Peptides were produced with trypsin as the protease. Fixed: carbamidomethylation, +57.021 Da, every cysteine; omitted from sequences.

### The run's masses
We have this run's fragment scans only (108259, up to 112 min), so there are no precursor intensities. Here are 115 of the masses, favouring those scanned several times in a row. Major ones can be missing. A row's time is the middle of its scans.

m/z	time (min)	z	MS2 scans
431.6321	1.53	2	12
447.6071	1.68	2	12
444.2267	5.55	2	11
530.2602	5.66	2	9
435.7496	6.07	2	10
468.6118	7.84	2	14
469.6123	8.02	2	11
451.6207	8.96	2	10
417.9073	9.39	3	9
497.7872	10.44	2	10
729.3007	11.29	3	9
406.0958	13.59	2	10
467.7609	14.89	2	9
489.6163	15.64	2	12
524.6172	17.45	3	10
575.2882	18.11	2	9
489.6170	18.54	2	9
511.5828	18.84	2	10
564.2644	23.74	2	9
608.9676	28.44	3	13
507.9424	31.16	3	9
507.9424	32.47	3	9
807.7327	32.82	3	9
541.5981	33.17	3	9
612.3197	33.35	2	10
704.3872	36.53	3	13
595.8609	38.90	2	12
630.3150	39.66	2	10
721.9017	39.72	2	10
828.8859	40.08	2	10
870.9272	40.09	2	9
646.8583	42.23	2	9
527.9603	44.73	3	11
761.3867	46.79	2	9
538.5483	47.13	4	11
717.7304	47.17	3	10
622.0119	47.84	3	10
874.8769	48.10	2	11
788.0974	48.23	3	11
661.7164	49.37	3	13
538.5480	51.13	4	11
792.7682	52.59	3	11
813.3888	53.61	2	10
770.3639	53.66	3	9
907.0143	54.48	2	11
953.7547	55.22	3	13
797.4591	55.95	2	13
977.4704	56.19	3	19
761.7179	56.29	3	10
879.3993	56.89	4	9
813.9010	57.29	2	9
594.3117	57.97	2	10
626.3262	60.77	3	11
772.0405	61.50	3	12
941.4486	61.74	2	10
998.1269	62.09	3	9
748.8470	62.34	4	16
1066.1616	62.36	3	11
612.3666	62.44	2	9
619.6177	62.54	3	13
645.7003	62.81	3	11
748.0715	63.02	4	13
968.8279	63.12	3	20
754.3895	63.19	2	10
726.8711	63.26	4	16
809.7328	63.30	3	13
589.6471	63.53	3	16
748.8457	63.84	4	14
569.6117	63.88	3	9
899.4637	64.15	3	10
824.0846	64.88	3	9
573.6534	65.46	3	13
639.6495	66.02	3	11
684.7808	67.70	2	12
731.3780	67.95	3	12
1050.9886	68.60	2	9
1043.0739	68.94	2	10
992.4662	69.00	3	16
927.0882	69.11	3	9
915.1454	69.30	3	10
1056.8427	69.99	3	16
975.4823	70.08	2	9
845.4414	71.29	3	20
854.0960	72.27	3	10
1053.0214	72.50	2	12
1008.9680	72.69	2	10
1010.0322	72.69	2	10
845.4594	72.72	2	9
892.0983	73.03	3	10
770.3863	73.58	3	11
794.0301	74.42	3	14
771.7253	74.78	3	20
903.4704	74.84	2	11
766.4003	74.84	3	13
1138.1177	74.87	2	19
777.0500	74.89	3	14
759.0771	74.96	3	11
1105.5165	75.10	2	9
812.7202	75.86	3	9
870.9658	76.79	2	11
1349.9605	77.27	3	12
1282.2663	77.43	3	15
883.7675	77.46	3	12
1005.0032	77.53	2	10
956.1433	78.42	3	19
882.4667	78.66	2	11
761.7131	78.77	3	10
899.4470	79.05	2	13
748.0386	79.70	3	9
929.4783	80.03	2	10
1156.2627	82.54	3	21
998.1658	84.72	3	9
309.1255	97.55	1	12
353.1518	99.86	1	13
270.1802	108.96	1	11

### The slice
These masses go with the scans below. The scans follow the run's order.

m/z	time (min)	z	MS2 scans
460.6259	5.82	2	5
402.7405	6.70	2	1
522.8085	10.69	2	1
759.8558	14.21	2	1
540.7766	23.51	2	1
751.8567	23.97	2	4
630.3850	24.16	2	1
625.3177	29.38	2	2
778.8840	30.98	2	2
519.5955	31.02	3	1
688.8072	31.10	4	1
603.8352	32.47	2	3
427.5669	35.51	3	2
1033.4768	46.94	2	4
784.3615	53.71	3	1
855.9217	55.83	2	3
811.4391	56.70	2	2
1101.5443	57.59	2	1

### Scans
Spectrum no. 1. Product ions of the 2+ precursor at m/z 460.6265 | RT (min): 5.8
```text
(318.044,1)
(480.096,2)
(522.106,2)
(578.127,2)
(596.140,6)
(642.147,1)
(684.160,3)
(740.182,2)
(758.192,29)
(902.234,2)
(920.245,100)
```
Labelled peaks: none made
Peptide: no peptide assigned

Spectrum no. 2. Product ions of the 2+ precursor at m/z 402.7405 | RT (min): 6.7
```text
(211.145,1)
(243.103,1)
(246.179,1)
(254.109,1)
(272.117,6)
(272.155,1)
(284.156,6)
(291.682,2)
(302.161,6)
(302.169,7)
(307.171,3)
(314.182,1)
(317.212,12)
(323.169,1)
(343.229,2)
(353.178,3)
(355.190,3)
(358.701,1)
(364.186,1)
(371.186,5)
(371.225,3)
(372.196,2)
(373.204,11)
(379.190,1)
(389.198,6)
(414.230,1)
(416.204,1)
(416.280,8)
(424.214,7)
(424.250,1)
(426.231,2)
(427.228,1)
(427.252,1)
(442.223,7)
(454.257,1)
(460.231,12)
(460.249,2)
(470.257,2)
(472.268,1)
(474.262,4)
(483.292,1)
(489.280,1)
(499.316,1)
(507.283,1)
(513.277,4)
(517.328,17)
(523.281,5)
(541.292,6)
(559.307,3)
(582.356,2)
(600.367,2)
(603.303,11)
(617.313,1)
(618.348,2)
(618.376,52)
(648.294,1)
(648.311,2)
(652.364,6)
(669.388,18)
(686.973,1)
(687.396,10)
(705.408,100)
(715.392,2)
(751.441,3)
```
Labelled peaks: {"y2 +VK": 246.179, "y3 +A": 317.212, "y4 +V": 416.280, "y5 +T": 517.328, "y6 +T": 618.376, "y7 +S": 705.408, "b4": 389.198, "b6 +VA": 559.307, "y5-H2O": 499.316, "y6-H2O": 600.367, "y7-H2O": 687.396, "b4-H2O": 371.186, "b5-H2O": 470.257, "b6-H2O": 541.292, "internal TVA": 272.155, "internal TTV-H2O": 284.156, "internal TTV": 302.169, "internal TVAV": 371.225, "internal TTVA": 373.204}
Peptide: VSTTVAVK
Est. probability: 0.99

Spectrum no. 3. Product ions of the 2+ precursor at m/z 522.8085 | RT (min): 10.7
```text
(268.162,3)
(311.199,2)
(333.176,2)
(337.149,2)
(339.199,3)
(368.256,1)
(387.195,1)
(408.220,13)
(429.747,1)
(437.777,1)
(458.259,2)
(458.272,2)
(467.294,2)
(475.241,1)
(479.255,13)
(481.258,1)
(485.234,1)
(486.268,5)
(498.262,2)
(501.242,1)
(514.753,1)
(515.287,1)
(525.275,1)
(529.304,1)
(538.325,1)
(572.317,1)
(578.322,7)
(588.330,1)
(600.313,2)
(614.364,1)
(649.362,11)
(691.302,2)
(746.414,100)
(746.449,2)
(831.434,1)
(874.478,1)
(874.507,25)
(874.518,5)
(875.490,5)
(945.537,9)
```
Labelled peaks: {"y4": 408.220, "y5 +A": 479.255, "y6 +V": 578.322, "y7 +A": 649.362, "y8 +P": 746.414, "y9 +K": 874.518, "y10 +A": 945.537, "b5": 467.294, "internal PAV": 268.162, "internal PAVA": 339.199, "internal PAVAF": 486.268}
Peptide: VAKPAVAFGGK
Est. probability: 0.99

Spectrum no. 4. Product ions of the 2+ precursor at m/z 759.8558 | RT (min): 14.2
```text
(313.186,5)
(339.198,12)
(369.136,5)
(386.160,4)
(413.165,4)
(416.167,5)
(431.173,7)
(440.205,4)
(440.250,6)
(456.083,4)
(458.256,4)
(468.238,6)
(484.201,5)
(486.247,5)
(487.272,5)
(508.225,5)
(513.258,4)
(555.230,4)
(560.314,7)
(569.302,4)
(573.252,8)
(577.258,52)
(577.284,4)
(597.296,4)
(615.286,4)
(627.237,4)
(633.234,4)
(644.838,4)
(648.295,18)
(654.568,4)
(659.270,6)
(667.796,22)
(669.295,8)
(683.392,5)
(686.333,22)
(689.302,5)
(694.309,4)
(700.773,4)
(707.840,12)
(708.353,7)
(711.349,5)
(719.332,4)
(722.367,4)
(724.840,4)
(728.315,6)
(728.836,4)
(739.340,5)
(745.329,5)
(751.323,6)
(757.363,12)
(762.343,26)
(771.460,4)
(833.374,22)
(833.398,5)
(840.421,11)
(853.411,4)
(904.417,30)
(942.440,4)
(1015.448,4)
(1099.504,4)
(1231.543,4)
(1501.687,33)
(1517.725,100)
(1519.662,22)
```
Labelled peaks: {"y5": 577.258, "y6 +A": 648.295, "y7 +N": 762.343, "y8 +A": 833.374, "y9 +A": 904.417, "y13++": 667.796, "b5": 486.247, "b6 +E": 615.286, "b7 +A": 686.333, "b8 +A": 757.363, "b10 +NA": 942.440, "y5-CH4SO": 513.258, "y7-NH3": 745.329, "y10-H2O": 1015.448, "y10-H2O++": 508.225, "y11-NH3++": 573.252, "y13-NH3++": 659.270, "b4-H2O": 339.198, "b5-H2O": 468.238, "b6-H2O": 597.296, "b8-H2O": 739.340, "b9-H2O": 853.411, "a5": 458.256, "precursor-NH3++": 751.323, "internal EAAN": 386.160, "internal TAEE": 431.173}
Peptide: ALTAEEAANAPEGM[Oxidation]K
Est. probability: 0.98

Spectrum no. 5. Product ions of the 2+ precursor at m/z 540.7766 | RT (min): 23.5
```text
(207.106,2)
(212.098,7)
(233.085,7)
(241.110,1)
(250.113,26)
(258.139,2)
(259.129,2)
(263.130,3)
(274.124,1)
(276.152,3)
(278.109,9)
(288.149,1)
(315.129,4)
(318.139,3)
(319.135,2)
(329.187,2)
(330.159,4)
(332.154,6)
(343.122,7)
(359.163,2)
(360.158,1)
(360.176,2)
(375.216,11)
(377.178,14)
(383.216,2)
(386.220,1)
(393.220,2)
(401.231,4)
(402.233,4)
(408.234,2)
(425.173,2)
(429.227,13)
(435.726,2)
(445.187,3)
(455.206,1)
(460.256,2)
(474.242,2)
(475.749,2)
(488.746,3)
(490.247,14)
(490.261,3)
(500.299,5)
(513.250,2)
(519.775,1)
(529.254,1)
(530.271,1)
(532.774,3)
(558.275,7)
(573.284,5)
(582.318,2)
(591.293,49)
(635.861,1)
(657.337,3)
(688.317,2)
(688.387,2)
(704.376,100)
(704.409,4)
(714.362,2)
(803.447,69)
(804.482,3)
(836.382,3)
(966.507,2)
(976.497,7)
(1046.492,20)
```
Labelled peaks: {"y2 +EK": 276.152, "y3 +V": 375.216, "y4 +D": 490.247, "y5 +T": 591.293, "y6 +I": 704.376, "y7 +V": 803.447, "y8 +Y": 966.507, "b2 +NY": 278.109, "b3 +V": 377.178, "b4 +I": 490.261, "y2-H2O": 258.139, "y2-NH3": 259.129, "y5-H2O": 573.284, "y7-H2O++": 393.220, "b3-H2O": 359.163, "b3-NH3": 360.158, "b6-H2O": 688.317, "a2": 250.113, "internal TDVE": 445.187}
Peptide: NYVITDVEK
Est. probability: 0.99

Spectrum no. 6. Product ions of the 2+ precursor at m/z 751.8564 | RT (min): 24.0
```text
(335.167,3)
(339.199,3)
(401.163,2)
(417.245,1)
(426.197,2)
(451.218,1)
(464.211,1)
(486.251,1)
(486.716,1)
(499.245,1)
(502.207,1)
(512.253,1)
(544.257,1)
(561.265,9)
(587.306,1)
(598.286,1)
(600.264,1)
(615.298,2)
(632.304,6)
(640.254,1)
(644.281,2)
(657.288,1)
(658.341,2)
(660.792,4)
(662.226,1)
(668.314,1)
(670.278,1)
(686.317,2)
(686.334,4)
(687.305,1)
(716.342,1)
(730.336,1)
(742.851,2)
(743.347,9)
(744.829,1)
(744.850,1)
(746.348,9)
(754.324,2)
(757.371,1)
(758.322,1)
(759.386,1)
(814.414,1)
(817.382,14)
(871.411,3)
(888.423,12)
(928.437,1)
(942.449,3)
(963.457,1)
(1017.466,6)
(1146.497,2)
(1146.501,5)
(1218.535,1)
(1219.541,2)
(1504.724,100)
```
Relative to scan 4, the neutral mass is about 16.00 Da lighter. Shared peaks include scan 4's b5, b6, b7, b8 and b10. Moved by the same mass: that scan's y5 to 561.265, y6 to 632.304, y7 to 746.348, y8 to 817.382, y9 to 888.423.
Labelled peaks: {"y4": 464.211, "y5 +P": 561.265, "y6 +A": 632.304, "y7 +N": 746.348, "y8 +A": 817.382, "y9 +A": 888.423, "y10 +E": 1017.466, "y11 +E": 1146.501, "y14++ +LTA": 716.342, "b5": 486.251, "b6 +E": 615.298, "b7 +A": 686.334, "b8 +A": 757.371, "b9 +N": 871.411, "b10 +A": 942.449, "y12-H2O++": 600.264, "b4-H2O": 339.199, "b7-H2O": 668.314, "a7": 658.341, "precursor-H2O++": 742.851, "precursor-NH3++": 743.347, "internal AEEA": 401.163}
Peptide: ALTAEEAANAPEGMK
Est. probability: 0.99

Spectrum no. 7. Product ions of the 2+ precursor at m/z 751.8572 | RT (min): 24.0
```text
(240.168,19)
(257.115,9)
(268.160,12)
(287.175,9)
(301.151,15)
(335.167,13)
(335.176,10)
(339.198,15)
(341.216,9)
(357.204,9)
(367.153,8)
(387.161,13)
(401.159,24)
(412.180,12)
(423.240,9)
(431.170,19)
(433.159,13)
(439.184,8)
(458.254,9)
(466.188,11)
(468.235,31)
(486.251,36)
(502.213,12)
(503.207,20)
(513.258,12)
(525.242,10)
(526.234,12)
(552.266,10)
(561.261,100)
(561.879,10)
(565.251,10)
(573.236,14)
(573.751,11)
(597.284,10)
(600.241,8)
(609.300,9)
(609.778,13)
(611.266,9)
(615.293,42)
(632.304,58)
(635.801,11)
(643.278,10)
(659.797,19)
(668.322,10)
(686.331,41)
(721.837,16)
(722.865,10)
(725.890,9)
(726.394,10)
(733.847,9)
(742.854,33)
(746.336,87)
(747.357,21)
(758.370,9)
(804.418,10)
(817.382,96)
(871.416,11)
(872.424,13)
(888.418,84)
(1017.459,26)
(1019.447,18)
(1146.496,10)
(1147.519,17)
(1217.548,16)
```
The same precursor as scan 6 and at about the same time. Recurring here: scan 6's b9, y5, y6, y7, y8, y9, y10 and y11.
Labelled peaks: {"y3 +GMK": 335.176, "y5 +PE": 561.261, "y6 +A": 632.304, "y7 +N": 746.336, "y8 +A": 817.382, "y9 +A": 888.418, "y10 +E": 1017.459, "y11 +E": 1146.496, "y11++": 573.751, "y12 +A": 1217.548, "y13++ +T": 659.797, "b5": 486.251, "b6 +E": 615.293, "b7 +A": 686.331, "b9 +AN": 871.416, "b3-H2O": 268.160, "b4-H2O": 339.198, "b5-H2O": 468.235, "b6-H2O": 597.284, "b7-H2O": 668.322, "a5": 458.254, "precursor-H2O++": 742.854, "internal NAPE": 412.180}
Peptide: ALTAEEAANAPEGMK
Est. probability: 0.99

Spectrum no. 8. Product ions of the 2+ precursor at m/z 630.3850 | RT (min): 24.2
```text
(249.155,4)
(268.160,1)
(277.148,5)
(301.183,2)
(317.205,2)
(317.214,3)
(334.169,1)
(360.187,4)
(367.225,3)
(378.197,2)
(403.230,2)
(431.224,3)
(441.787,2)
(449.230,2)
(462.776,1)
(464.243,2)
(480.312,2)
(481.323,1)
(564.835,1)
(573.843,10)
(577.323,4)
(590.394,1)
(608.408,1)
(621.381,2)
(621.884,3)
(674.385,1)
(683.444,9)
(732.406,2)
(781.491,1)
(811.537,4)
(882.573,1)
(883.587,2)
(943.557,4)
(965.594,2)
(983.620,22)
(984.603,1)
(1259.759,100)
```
Labelled peaks: {"y3 +IGK": 317.214, "y7": 683.444, "y8 +K": 811.537, "y9 +A": 882.573, "y9++": 441.787, "y10 +T": 983.620, "y11++ +Y": 573.843, "b3 +IYT": 378.197, "b6 +AKP": 674.385, "b9 +GIV": 943.557, "y11-H2O++": 564.835, "b3-H2O": 360.187, "b4-H2O": 431.224, "a2": 249.155, "precursor-H2O++": 621.381, "precursor": 1259.759, "internal TAK": 301.183, "internal PGIVI": 480.312}
Peptide: IYTAKPGIVIGK
Est. probability: 0.99

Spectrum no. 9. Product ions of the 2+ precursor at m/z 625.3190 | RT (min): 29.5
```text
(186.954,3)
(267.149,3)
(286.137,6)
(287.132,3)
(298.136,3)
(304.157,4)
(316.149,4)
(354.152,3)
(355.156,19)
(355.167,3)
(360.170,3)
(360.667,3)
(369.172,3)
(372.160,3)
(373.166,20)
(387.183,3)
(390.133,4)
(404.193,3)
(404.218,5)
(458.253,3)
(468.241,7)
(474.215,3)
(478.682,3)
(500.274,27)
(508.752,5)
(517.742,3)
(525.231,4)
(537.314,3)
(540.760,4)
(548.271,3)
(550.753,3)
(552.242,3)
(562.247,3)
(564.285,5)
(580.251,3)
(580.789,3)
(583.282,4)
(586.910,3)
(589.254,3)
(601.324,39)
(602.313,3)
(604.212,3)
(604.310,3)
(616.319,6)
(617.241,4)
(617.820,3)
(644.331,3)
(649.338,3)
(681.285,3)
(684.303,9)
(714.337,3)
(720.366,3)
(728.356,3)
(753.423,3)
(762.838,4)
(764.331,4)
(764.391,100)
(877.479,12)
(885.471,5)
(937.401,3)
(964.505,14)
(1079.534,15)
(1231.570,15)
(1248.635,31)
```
Labelled peaks: {"y2 +ER": 304.157, "y4 +PV": 500.274, "y5 +T": 601.324, "y6 +Y": 764.391, "y7 +I": 877.479, "y8 +S": 964.505, "y9 +D": 1079.534, "b3 +AVD": 286.137, "b4 +S": 373.166, "y2-NH3": 287.132, "y10-H2O++": 580.789, "b4-H2O": 355.156, "b5-H2O": 468.241, "precursor-H2O++": 616.319, "internal DSI-H2O": 298.136, "internal DSI": 316.149}
Peptide: AVDSIYTPVER
Est. probability: 0.99

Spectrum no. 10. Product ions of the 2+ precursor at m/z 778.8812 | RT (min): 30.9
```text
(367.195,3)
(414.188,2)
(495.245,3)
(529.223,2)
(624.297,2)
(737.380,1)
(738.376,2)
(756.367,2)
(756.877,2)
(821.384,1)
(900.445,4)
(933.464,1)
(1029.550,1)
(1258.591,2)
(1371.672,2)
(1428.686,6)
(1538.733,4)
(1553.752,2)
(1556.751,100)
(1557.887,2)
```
Labelled peaks: {"y3 +YGK": 367.195, "b8": 933.464}
Peptide: IFATEEEIKEYGK
Est. probability: 0.60

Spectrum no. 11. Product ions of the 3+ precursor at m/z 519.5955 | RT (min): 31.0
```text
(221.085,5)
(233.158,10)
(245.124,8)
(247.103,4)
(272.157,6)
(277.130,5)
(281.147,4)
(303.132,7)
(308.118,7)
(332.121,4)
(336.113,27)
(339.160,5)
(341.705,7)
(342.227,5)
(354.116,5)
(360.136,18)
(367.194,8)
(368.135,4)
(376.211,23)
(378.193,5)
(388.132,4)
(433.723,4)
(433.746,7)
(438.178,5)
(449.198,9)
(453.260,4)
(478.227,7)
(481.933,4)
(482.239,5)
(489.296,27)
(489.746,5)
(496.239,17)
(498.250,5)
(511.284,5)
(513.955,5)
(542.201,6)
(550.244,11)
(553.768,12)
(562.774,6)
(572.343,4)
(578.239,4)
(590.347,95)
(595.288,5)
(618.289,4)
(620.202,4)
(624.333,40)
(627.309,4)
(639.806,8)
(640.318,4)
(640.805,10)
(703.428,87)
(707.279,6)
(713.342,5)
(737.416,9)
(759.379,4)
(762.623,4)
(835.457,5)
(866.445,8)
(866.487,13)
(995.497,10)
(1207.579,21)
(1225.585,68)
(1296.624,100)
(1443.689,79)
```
Labelled peaks: {"y3 +YGK": 367.194, "y4 +E": 496.239, "y5 +K": 624.333, "y6 +I": 737.416, "y7 +E": 866.445, "y8 +E": 995.497, "y8++": 498.250, "y9++ +E": 562.774, "y10 +T": 1225.585, "y11 +A": 1296.624, "y12 +F": 1443.689, "y4-H2O": 478.227, "y8-NH3++": 489.746, "y9-H2O++": 553.768, "y10-H2O": 1207.579, "y11-H2O++": 639.806, "y12-H2O++": 713.342, "internal TEE": 360.136, "internal EEE": 388.132, "internal FATE": 449.198}
Peptide: IFATEEEIKEYGK
Est. probability: 0.99

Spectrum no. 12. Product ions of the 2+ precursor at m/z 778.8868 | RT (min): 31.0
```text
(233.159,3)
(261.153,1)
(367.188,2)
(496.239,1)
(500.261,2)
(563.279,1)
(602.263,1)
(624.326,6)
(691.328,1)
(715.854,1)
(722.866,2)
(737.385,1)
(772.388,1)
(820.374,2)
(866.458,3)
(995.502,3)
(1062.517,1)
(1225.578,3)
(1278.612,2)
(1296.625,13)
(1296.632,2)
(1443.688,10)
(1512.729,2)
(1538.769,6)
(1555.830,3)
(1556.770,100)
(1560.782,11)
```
Same neutral mass as scan 11, at another charge and at about the same time. Shared peaks include scan 11's y4, y5, y7, y8, y10, y11 and y12.
Labelled peaks: {"y4": 496.239, "y5 +K": 624.326, "y7 +EI": 866.458, "y8 +E": 995.502, "y10 +TE": 1225.578, "y11 +A": 1296.632, "y12 +F": 1443.688, "b6": 691.328, "b7 +E": 820.374, "y11-H2O": 1278.612, "precursor": 1556.770}
Peptide: IFATEEEIKEYGK
Est. probability: 0.99

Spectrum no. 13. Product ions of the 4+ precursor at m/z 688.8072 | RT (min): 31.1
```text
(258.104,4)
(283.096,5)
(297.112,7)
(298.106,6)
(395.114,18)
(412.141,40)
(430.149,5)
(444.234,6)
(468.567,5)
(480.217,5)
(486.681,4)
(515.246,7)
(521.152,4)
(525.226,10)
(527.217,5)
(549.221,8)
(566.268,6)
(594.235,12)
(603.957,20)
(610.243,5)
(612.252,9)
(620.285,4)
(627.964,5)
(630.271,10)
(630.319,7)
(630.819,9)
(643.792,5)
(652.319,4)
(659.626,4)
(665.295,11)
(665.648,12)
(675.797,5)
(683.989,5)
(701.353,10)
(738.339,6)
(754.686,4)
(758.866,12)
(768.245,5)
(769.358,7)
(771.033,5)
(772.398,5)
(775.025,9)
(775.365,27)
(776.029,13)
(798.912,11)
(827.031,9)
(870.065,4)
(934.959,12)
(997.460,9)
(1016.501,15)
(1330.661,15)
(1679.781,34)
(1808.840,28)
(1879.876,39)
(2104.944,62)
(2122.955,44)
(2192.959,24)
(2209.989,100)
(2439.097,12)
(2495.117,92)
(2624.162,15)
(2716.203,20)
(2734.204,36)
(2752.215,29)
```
Labelled peaks: {"y7++": 444.234, "y8 +E": 1016.501, "y9++ +D": 566.268, "y10++ +K": 630.319, "y11 +A": 1330.661, "y12++ +A": 701.353, "y13++ +D": 758.866, "y14 +Y": 1679.781, "y15 +E": 1808.840, "y16 +A": 1879.876, "y17++ +N": 997.460, "y17+++": 665.295, "y18 +E": 2122.955, "y19 +S": 2209.989, "y20+++ +L": 775.025, "y22 +GD": 2495.117, "b2 +EQ": 258.104, "b4 +GD": 430.149, "b6 +LS": 630.271, "y18-H2O": 2104.944, "y19-NH3": 2192.959, "b3-H2O": 297.112, "b3-NH3": 298.106, "b4-H2O": 412.141, "b5-H2O": 525.226, "b6-H2O": 612.252, "precursor": 2752.215, "y10++ 13C": 630.819}
Peptide: EQGDLSENAEYDAAKDEQRDIEAR
Est. probability: 0.99

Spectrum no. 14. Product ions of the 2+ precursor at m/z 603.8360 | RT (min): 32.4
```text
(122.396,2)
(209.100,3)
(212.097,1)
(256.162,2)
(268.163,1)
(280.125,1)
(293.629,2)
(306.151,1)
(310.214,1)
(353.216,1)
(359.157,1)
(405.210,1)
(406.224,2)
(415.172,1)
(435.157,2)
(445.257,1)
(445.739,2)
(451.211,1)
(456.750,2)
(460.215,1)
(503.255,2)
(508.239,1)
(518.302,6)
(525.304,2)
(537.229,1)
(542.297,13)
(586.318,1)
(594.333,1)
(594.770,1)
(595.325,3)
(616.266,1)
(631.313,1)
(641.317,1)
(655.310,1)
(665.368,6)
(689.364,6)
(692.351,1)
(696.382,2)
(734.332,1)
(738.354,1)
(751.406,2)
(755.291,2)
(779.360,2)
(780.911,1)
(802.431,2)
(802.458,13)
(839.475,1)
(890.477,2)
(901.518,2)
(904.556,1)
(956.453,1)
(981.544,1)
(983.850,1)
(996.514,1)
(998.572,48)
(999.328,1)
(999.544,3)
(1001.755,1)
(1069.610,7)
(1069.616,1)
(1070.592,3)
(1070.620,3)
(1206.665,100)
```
Labelled peaks: {"y4": 445.257, "y5 +P": 542.297, "y6 +F": 689.364, "y7 +L": 802.458, "y8 +V": 901.518, "y9 +P": 998.572, "y10 +A": 1069.616, "b2 +HA": 209.100, "b3 +P": 306.151, "b5 +VL": 518.302, "b6 +F": 665.368, "y9-NH3": 981.544, "precursor-NH3++": 595.325, "precursor": 1206.665, "internal APV": 268.163}
Peptide: HAPVLFPNVGR
Est. probability: 0.99

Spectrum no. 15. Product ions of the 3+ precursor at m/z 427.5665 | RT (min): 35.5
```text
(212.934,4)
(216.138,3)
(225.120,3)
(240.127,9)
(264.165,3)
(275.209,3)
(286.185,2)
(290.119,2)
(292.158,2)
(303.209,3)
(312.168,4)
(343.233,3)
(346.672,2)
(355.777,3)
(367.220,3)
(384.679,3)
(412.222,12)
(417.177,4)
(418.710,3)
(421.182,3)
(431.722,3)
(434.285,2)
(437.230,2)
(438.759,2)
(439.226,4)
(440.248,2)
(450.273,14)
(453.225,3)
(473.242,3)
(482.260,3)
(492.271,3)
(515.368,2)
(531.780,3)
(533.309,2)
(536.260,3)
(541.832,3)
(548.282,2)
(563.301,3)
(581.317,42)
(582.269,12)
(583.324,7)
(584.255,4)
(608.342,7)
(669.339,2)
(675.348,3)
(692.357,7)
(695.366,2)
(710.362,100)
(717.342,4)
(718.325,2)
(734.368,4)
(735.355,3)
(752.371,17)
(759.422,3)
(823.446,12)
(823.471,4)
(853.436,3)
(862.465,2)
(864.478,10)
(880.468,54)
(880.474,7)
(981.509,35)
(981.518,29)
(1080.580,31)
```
Labelled peaks: {"y2 +RK": 303.209, "y3 +F": 450.273, "y4 +M": 581.317, "y5 +E": 710.362, "y6 +I": 823.446, "y6++": 412.222, "y7 +G": 880.468, "y8 +T": 981.518, "y9 +V": 1080.580, "y2-NH3": 286.185, "y5-H2O": 692.357, "y7-H2O": 862.465, "y8-H2O++": 482.260, "y9-H2O++": 531.780, "b5-H2O": 440.248}
Peptide: TVVTGIEMFRK
Est. probability: 0.99

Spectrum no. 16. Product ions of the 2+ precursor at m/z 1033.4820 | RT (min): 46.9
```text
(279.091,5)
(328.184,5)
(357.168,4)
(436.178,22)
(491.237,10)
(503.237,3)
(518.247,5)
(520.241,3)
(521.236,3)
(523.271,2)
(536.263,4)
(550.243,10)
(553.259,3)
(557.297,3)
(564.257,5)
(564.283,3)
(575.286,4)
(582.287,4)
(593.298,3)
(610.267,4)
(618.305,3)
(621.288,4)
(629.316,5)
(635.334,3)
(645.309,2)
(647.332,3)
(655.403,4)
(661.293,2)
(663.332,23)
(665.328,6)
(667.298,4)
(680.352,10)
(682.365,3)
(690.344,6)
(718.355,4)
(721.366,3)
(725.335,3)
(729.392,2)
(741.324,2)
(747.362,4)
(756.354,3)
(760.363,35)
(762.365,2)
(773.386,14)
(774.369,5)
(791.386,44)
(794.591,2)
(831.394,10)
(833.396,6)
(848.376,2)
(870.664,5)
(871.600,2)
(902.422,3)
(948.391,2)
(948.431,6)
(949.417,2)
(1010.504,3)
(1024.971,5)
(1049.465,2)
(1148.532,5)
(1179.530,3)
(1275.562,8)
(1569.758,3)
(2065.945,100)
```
Labelled peaks: {"y3 +CEK": 436.178, "y6 +PQV": 760.363, "y7 +A": 831.394, "y9 +MS": 1049.465, "y11 +PE": 1275.562, "y16++": 948.431, "b5": 550.243, "b6 +L": 663.332, "b7 +Q": 791.386, "b10 +PEM": 1148.532, "y5-H2O": 645.309, "b7-H2O": 773.386, "b7-NH3": 774.369, "a6": 635.334, "precursor-NH3++": 1024.971, "precursor": 2065.945}
Peptide: VATYDLQPEMSAPQVCEK
Est. probability: 0.99

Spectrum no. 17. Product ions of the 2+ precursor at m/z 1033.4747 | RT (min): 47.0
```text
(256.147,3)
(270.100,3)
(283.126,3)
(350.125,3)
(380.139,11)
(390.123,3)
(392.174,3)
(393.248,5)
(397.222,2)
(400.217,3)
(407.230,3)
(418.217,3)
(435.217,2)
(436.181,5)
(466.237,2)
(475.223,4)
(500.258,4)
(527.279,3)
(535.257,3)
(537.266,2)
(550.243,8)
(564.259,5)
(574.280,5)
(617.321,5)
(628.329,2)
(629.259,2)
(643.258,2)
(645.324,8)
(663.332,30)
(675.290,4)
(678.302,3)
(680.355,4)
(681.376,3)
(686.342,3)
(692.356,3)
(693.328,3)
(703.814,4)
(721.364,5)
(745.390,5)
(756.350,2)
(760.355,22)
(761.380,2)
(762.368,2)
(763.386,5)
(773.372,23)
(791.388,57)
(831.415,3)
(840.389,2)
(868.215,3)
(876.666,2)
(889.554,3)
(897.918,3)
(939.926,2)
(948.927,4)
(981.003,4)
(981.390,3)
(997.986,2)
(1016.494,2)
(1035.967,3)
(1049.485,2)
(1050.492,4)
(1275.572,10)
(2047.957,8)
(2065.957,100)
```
Same precursor as scan 16 and at about the same time. Recurring here: scan 16's b5, b6, b7, y3, y6, y9 and y11.
Labelled peaks: {"y3 +CEK": 436.181, "y4 +V": 535.257, "y6 +PQ": 760.355, "y7 +A": 831.415, "y9 +MS": 1049.485, "y11 +PE": 1275.572, "y15++": 897.918, "b4": 435.217, "b5 +D": 550.243, "b6 +L": 663.332, "b7 +Q": 791.388, "y16-NH3++": 939.926, "b6-H2O": 645.324, "b7-H2O": 773.372, "a4": 407.230, "precursor": 2065.957}
Peptide: VATYDLQPEMSAPQVCEK
Est. probability: 0.99

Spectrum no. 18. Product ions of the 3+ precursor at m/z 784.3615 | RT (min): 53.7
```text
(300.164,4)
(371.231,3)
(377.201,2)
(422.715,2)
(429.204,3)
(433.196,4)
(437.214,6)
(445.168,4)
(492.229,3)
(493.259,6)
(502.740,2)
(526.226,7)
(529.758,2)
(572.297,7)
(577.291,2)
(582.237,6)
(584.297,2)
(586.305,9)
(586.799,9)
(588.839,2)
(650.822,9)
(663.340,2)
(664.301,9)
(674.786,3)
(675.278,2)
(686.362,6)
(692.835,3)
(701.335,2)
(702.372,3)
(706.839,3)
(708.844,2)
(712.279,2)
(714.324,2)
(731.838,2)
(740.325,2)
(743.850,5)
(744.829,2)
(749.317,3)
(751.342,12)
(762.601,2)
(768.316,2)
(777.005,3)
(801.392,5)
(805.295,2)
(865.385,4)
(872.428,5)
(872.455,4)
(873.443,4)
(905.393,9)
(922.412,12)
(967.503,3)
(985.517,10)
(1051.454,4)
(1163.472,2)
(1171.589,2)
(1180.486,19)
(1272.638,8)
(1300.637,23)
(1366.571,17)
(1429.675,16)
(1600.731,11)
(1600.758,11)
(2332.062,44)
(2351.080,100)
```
Labelled peaks: {"y3 +ETK": 377.201, "y4 +D": 492.229, "y6 +TA": 664.301, "y7 +S": 751.342, "y8 +N": 865.385, "y8++": 433.196, "y9 +G": 922.412, "y10 +E": 1051.454, "y10++": 526.226, "y11 +E": 1180.486, "y12 +W": 1366.571, "y13++ +L": 740.325, "b6": 686.362, "b7 +D": 801.392, "b8 +A": 872.428, "b9 +L": 985.517, "b9++": 493.259, "b10 +W": 1171.589, "b10++": 586.305, "b11 +E": 1300.637, "b11++": 650.822, "b12 +E": 1429.675, "b13++ +G": 743.850, "b14 +N": 1600.758, "y9-NH3": 905.393, "y11-NH3": 1163.472, "y11-NH3++": 582.237, "y12-H2O++": 674.786, "y12-NH3++": 675.278, "b9-H2O": 967.503, "b10-H2O++": 577.291, "b12-NH3++": 706.839, "a11": 1272.638, "precursor": 2351.080, "internal WEE": 445.168}
Peptide: IKDTDLDALWEEGNSTADETK
Est. probability: 0.99

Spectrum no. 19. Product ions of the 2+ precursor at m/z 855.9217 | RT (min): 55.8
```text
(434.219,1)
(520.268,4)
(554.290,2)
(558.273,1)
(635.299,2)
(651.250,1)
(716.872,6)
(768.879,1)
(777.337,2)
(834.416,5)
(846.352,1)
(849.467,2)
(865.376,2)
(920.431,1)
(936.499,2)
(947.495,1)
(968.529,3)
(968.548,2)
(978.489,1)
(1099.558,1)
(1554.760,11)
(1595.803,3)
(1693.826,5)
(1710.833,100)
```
Labelled peaks: {"y4": 434.219, "y8": 834.416, "y9 +I": 947.495, "y13++": 716.872, "y14 +Y": 1595.803, "b4": 520.268, "b5 +D": 635.299, "b8 +EIT": 978.489, "precursor": 1710.833}
Peptide: DYKLDEITDLATGEK
Est. probability: 0.90
Likely also present: ASPTSDFASPTYDLIK (2+), giving b8 777.337, y7 849.467, y8 936.499, y14 1554.760

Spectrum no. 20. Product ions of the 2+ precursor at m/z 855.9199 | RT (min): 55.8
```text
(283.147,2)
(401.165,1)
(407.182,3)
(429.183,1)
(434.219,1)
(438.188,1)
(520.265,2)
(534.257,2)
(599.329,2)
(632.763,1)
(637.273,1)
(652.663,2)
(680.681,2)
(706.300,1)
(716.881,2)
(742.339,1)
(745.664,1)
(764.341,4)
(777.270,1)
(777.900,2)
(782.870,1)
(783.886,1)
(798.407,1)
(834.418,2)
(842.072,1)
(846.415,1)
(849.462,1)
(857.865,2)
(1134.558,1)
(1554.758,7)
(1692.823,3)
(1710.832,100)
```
Same precursor as scan 19 and at about the same time. Shared peaks include that scan's y4, y8 and y13++.
Labelled peaks: {"y4": 434.219, "y8": 834.418, "y13++": 716.881, "y14++ +Y": 798.407, "b6": 764.341, "b14++": 782.870, "precursor": 1710.832}
Peptide: DYKLDEITDLATGEK
Est. probability: 0.90

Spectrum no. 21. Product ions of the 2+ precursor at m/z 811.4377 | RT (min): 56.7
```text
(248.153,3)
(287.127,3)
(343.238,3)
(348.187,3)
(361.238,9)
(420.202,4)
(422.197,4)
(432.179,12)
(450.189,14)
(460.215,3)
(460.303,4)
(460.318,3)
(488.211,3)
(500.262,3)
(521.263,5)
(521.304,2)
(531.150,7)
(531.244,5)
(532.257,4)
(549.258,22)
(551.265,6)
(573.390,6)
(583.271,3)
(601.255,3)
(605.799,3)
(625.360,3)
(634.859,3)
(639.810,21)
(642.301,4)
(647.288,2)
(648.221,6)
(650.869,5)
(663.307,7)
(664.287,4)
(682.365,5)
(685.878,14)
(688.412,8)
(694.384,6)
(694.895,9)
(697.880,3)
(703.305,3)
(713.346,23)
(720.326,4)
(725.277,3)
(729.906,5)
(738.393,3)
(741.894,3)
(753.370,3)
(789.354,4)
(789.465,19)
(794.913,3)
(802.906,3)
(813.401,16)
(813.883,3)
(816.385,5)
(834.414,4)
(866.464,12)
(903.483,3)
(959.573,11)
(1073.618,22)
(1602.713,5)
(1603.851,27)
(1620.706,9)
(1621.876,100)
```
Labelled peaks: {"y3 +LTK": 361.238, "y4 +V": 460.318, "y5 +I": 573.390, "y6 +D": 688.412, "y7 +T": 789.465, "y9 +GL": 959.573, "y10 +N": 1073.618, "y12++ +QV": 650.869, "y13++ +S": 694.384, "y14++ +A": 729.906, "b4": 450.189, "b5 +V": 549.258, "b6 +N": 663.307, "b7 +G": 720.326, "y3-H2O": 343.238, "y13-NH3++": 685.878, "b4-H2O": 432.179, "b5-H2O": 531.244, "b7-NH3": 703.305, "b8-NH3": 816.385, "a4": 422.197, "precursor": 1621.876}
Peptide: YASQVNGLTDIVLTK
Est. probability: 0.99

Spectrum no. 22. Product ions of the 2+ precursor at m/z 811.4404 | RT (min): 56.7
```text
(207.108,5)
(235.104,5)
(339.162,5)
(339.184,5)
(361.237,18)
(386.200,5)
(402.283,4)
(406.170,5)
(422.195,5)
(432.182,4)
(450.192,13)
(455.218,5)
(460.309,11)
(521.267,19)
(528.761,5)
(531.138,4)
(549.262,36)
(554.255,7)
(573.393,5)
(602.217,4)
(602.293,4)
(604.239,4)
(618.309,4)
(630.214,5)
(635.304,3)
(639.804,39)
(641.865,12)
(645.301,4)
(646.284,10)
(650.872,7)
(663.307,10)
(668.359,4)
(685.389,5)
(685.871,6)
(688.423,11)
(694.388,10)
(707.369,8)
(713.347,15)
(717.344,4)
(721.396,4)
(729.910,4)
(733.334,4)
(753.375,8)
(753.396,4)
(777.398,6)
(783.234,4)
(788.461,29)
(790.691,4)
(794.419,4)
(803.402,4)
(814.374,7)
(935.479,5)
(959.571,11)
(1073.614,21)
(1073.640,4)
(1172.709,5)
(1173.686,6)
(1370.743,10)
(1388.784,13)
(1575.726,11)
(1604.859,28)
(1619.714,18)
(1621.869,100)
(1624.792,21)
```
The same precursor as scan 21 and at about the same time. The peaks in common include that scan's y4, y5, y6, y9, y10, y12++, y13++ and y14++.
Labelled peaks: {"y3 +LTK": 361.237, "y4 +V": 460.309, "y5 +I": 573.393, "y6 +D": 688.423, "y9 +GLT": 959.571, "y10 +N": 1073.614, "y12++ +QV": 650.872, "y13++ +S": 694.388, "y14++ +A": 729.910, "b2 +YA": 235.104, "b4 +SQ": 450.192, "b5 +V": 549.262, "b6 +N": 663.307, "y12-H2O++": 641.865, "y13-NH3": 1370.743, "y13-H2O++": 685.389, "y13-NH3++": 685.871, "y14-NH3++": 721.396, "b4-H2O": 432.182, "b6-H2O": 645.301, "b6-NH3": 646.284, "a2": 207.108, "a5": 521.267, "precursor": 1621.869, "internal ASQV": 386.200}
Peptide: YASQVNGLTDIVLTK
Est. probability: 0.99

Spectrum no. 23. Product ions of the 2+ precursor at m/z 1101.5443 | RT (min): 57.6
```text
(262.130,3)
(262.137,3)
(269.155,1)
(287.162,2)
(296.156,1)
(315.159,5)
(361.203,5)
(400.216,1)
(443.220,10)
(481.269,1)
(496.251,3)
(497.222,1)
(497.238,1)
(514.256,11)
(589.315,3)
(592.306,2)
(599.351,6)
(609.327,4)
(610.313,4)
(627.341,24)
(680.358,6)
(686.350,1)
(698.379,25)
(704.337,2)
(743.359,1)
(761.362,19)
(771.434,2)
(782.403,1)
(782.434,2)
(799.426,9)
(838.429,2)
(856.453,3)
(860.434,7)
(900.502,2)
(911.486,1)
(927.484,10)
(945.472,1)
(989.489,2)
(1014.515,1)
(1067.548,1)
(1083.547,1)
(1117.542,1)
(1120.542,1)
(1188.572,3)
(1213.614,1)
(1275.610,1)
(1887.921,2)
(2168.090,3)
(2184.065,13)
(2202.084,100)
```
Labelled peaks: {"y2 +DK": 262.137, "y3 +V": 361.203, "y5 +DI": 589.315, "y6 +D": 704.337, "y7 +G": 761.362, "y8 +V": 860.434, "y9 +E": 989.489, "y10 +Q": 1117.542, "y11 +A": 1188.572, "y12 +S": 1275.610, "y19": 1887.921, "b3 +NSL": 315.159, "b4 +Q": 443.220, "b5 +A": 514.256, "b6 +L": 627.341, "b7 +A": 698.379, "b8 +T": 799.426, "b9 +G": 856.453, "b10 +A": 927.484, "b11 +S": 1014.515, "b13 +AQ": 1213.614, "y7-H2O": 743.359, "b5-H2O": 496.251, "b5-NH3": 497.238, "b6-H2O": 609.327, "b6-NH3": 610.313, "b7-H2O": 680.358, "b8-NH3": 782.403, "b9-H2O": 838.429, "b12-H2O": 1067.548, "a6": 599.351, "a8": 771.434, "precursor": 2202.084, "internal SLQA": 400.216}
Peptide: NSLQALATGASAQEVGDDIVDK
Est. probability: 0.99

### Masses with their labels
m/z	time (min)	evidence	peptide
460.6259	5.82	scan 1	unknown
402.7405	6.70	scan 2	VSTTVAVK
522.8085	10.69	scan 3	VAKPAVAFGGK
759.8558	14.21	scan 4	ALTAEEAANAPEGM[Oxidation]K
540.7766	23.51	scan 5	NYVITDVEK
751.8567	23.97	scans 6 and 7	ALTAEEAANAPEGMK
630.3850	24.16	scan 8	IYTAKPGIVIGK
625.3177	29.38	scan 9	AVDSIYTPVER
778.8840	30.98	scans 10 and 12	IFATEEEIKEYGK
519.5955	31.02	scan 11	IFATEEEIKEYGK
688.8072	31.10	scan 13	EQGDLSENAEYDAAKDEQRDIEAR
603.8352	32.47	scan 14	HAPVLFPNVGR
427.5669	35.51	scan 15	TVVTGIEMFRK
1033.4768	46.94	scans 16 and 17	VATYDLQPEMSAPQVCEK
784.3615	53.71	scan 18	IKDTDLDALWEEGNSTADETK
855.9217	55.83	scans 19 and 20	DYKLDEITDLATGEK
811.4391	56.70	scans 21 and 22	YASQVNGLTDIVLTK
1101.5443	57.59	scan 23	NSLQALATGASAQEVGDDIVDK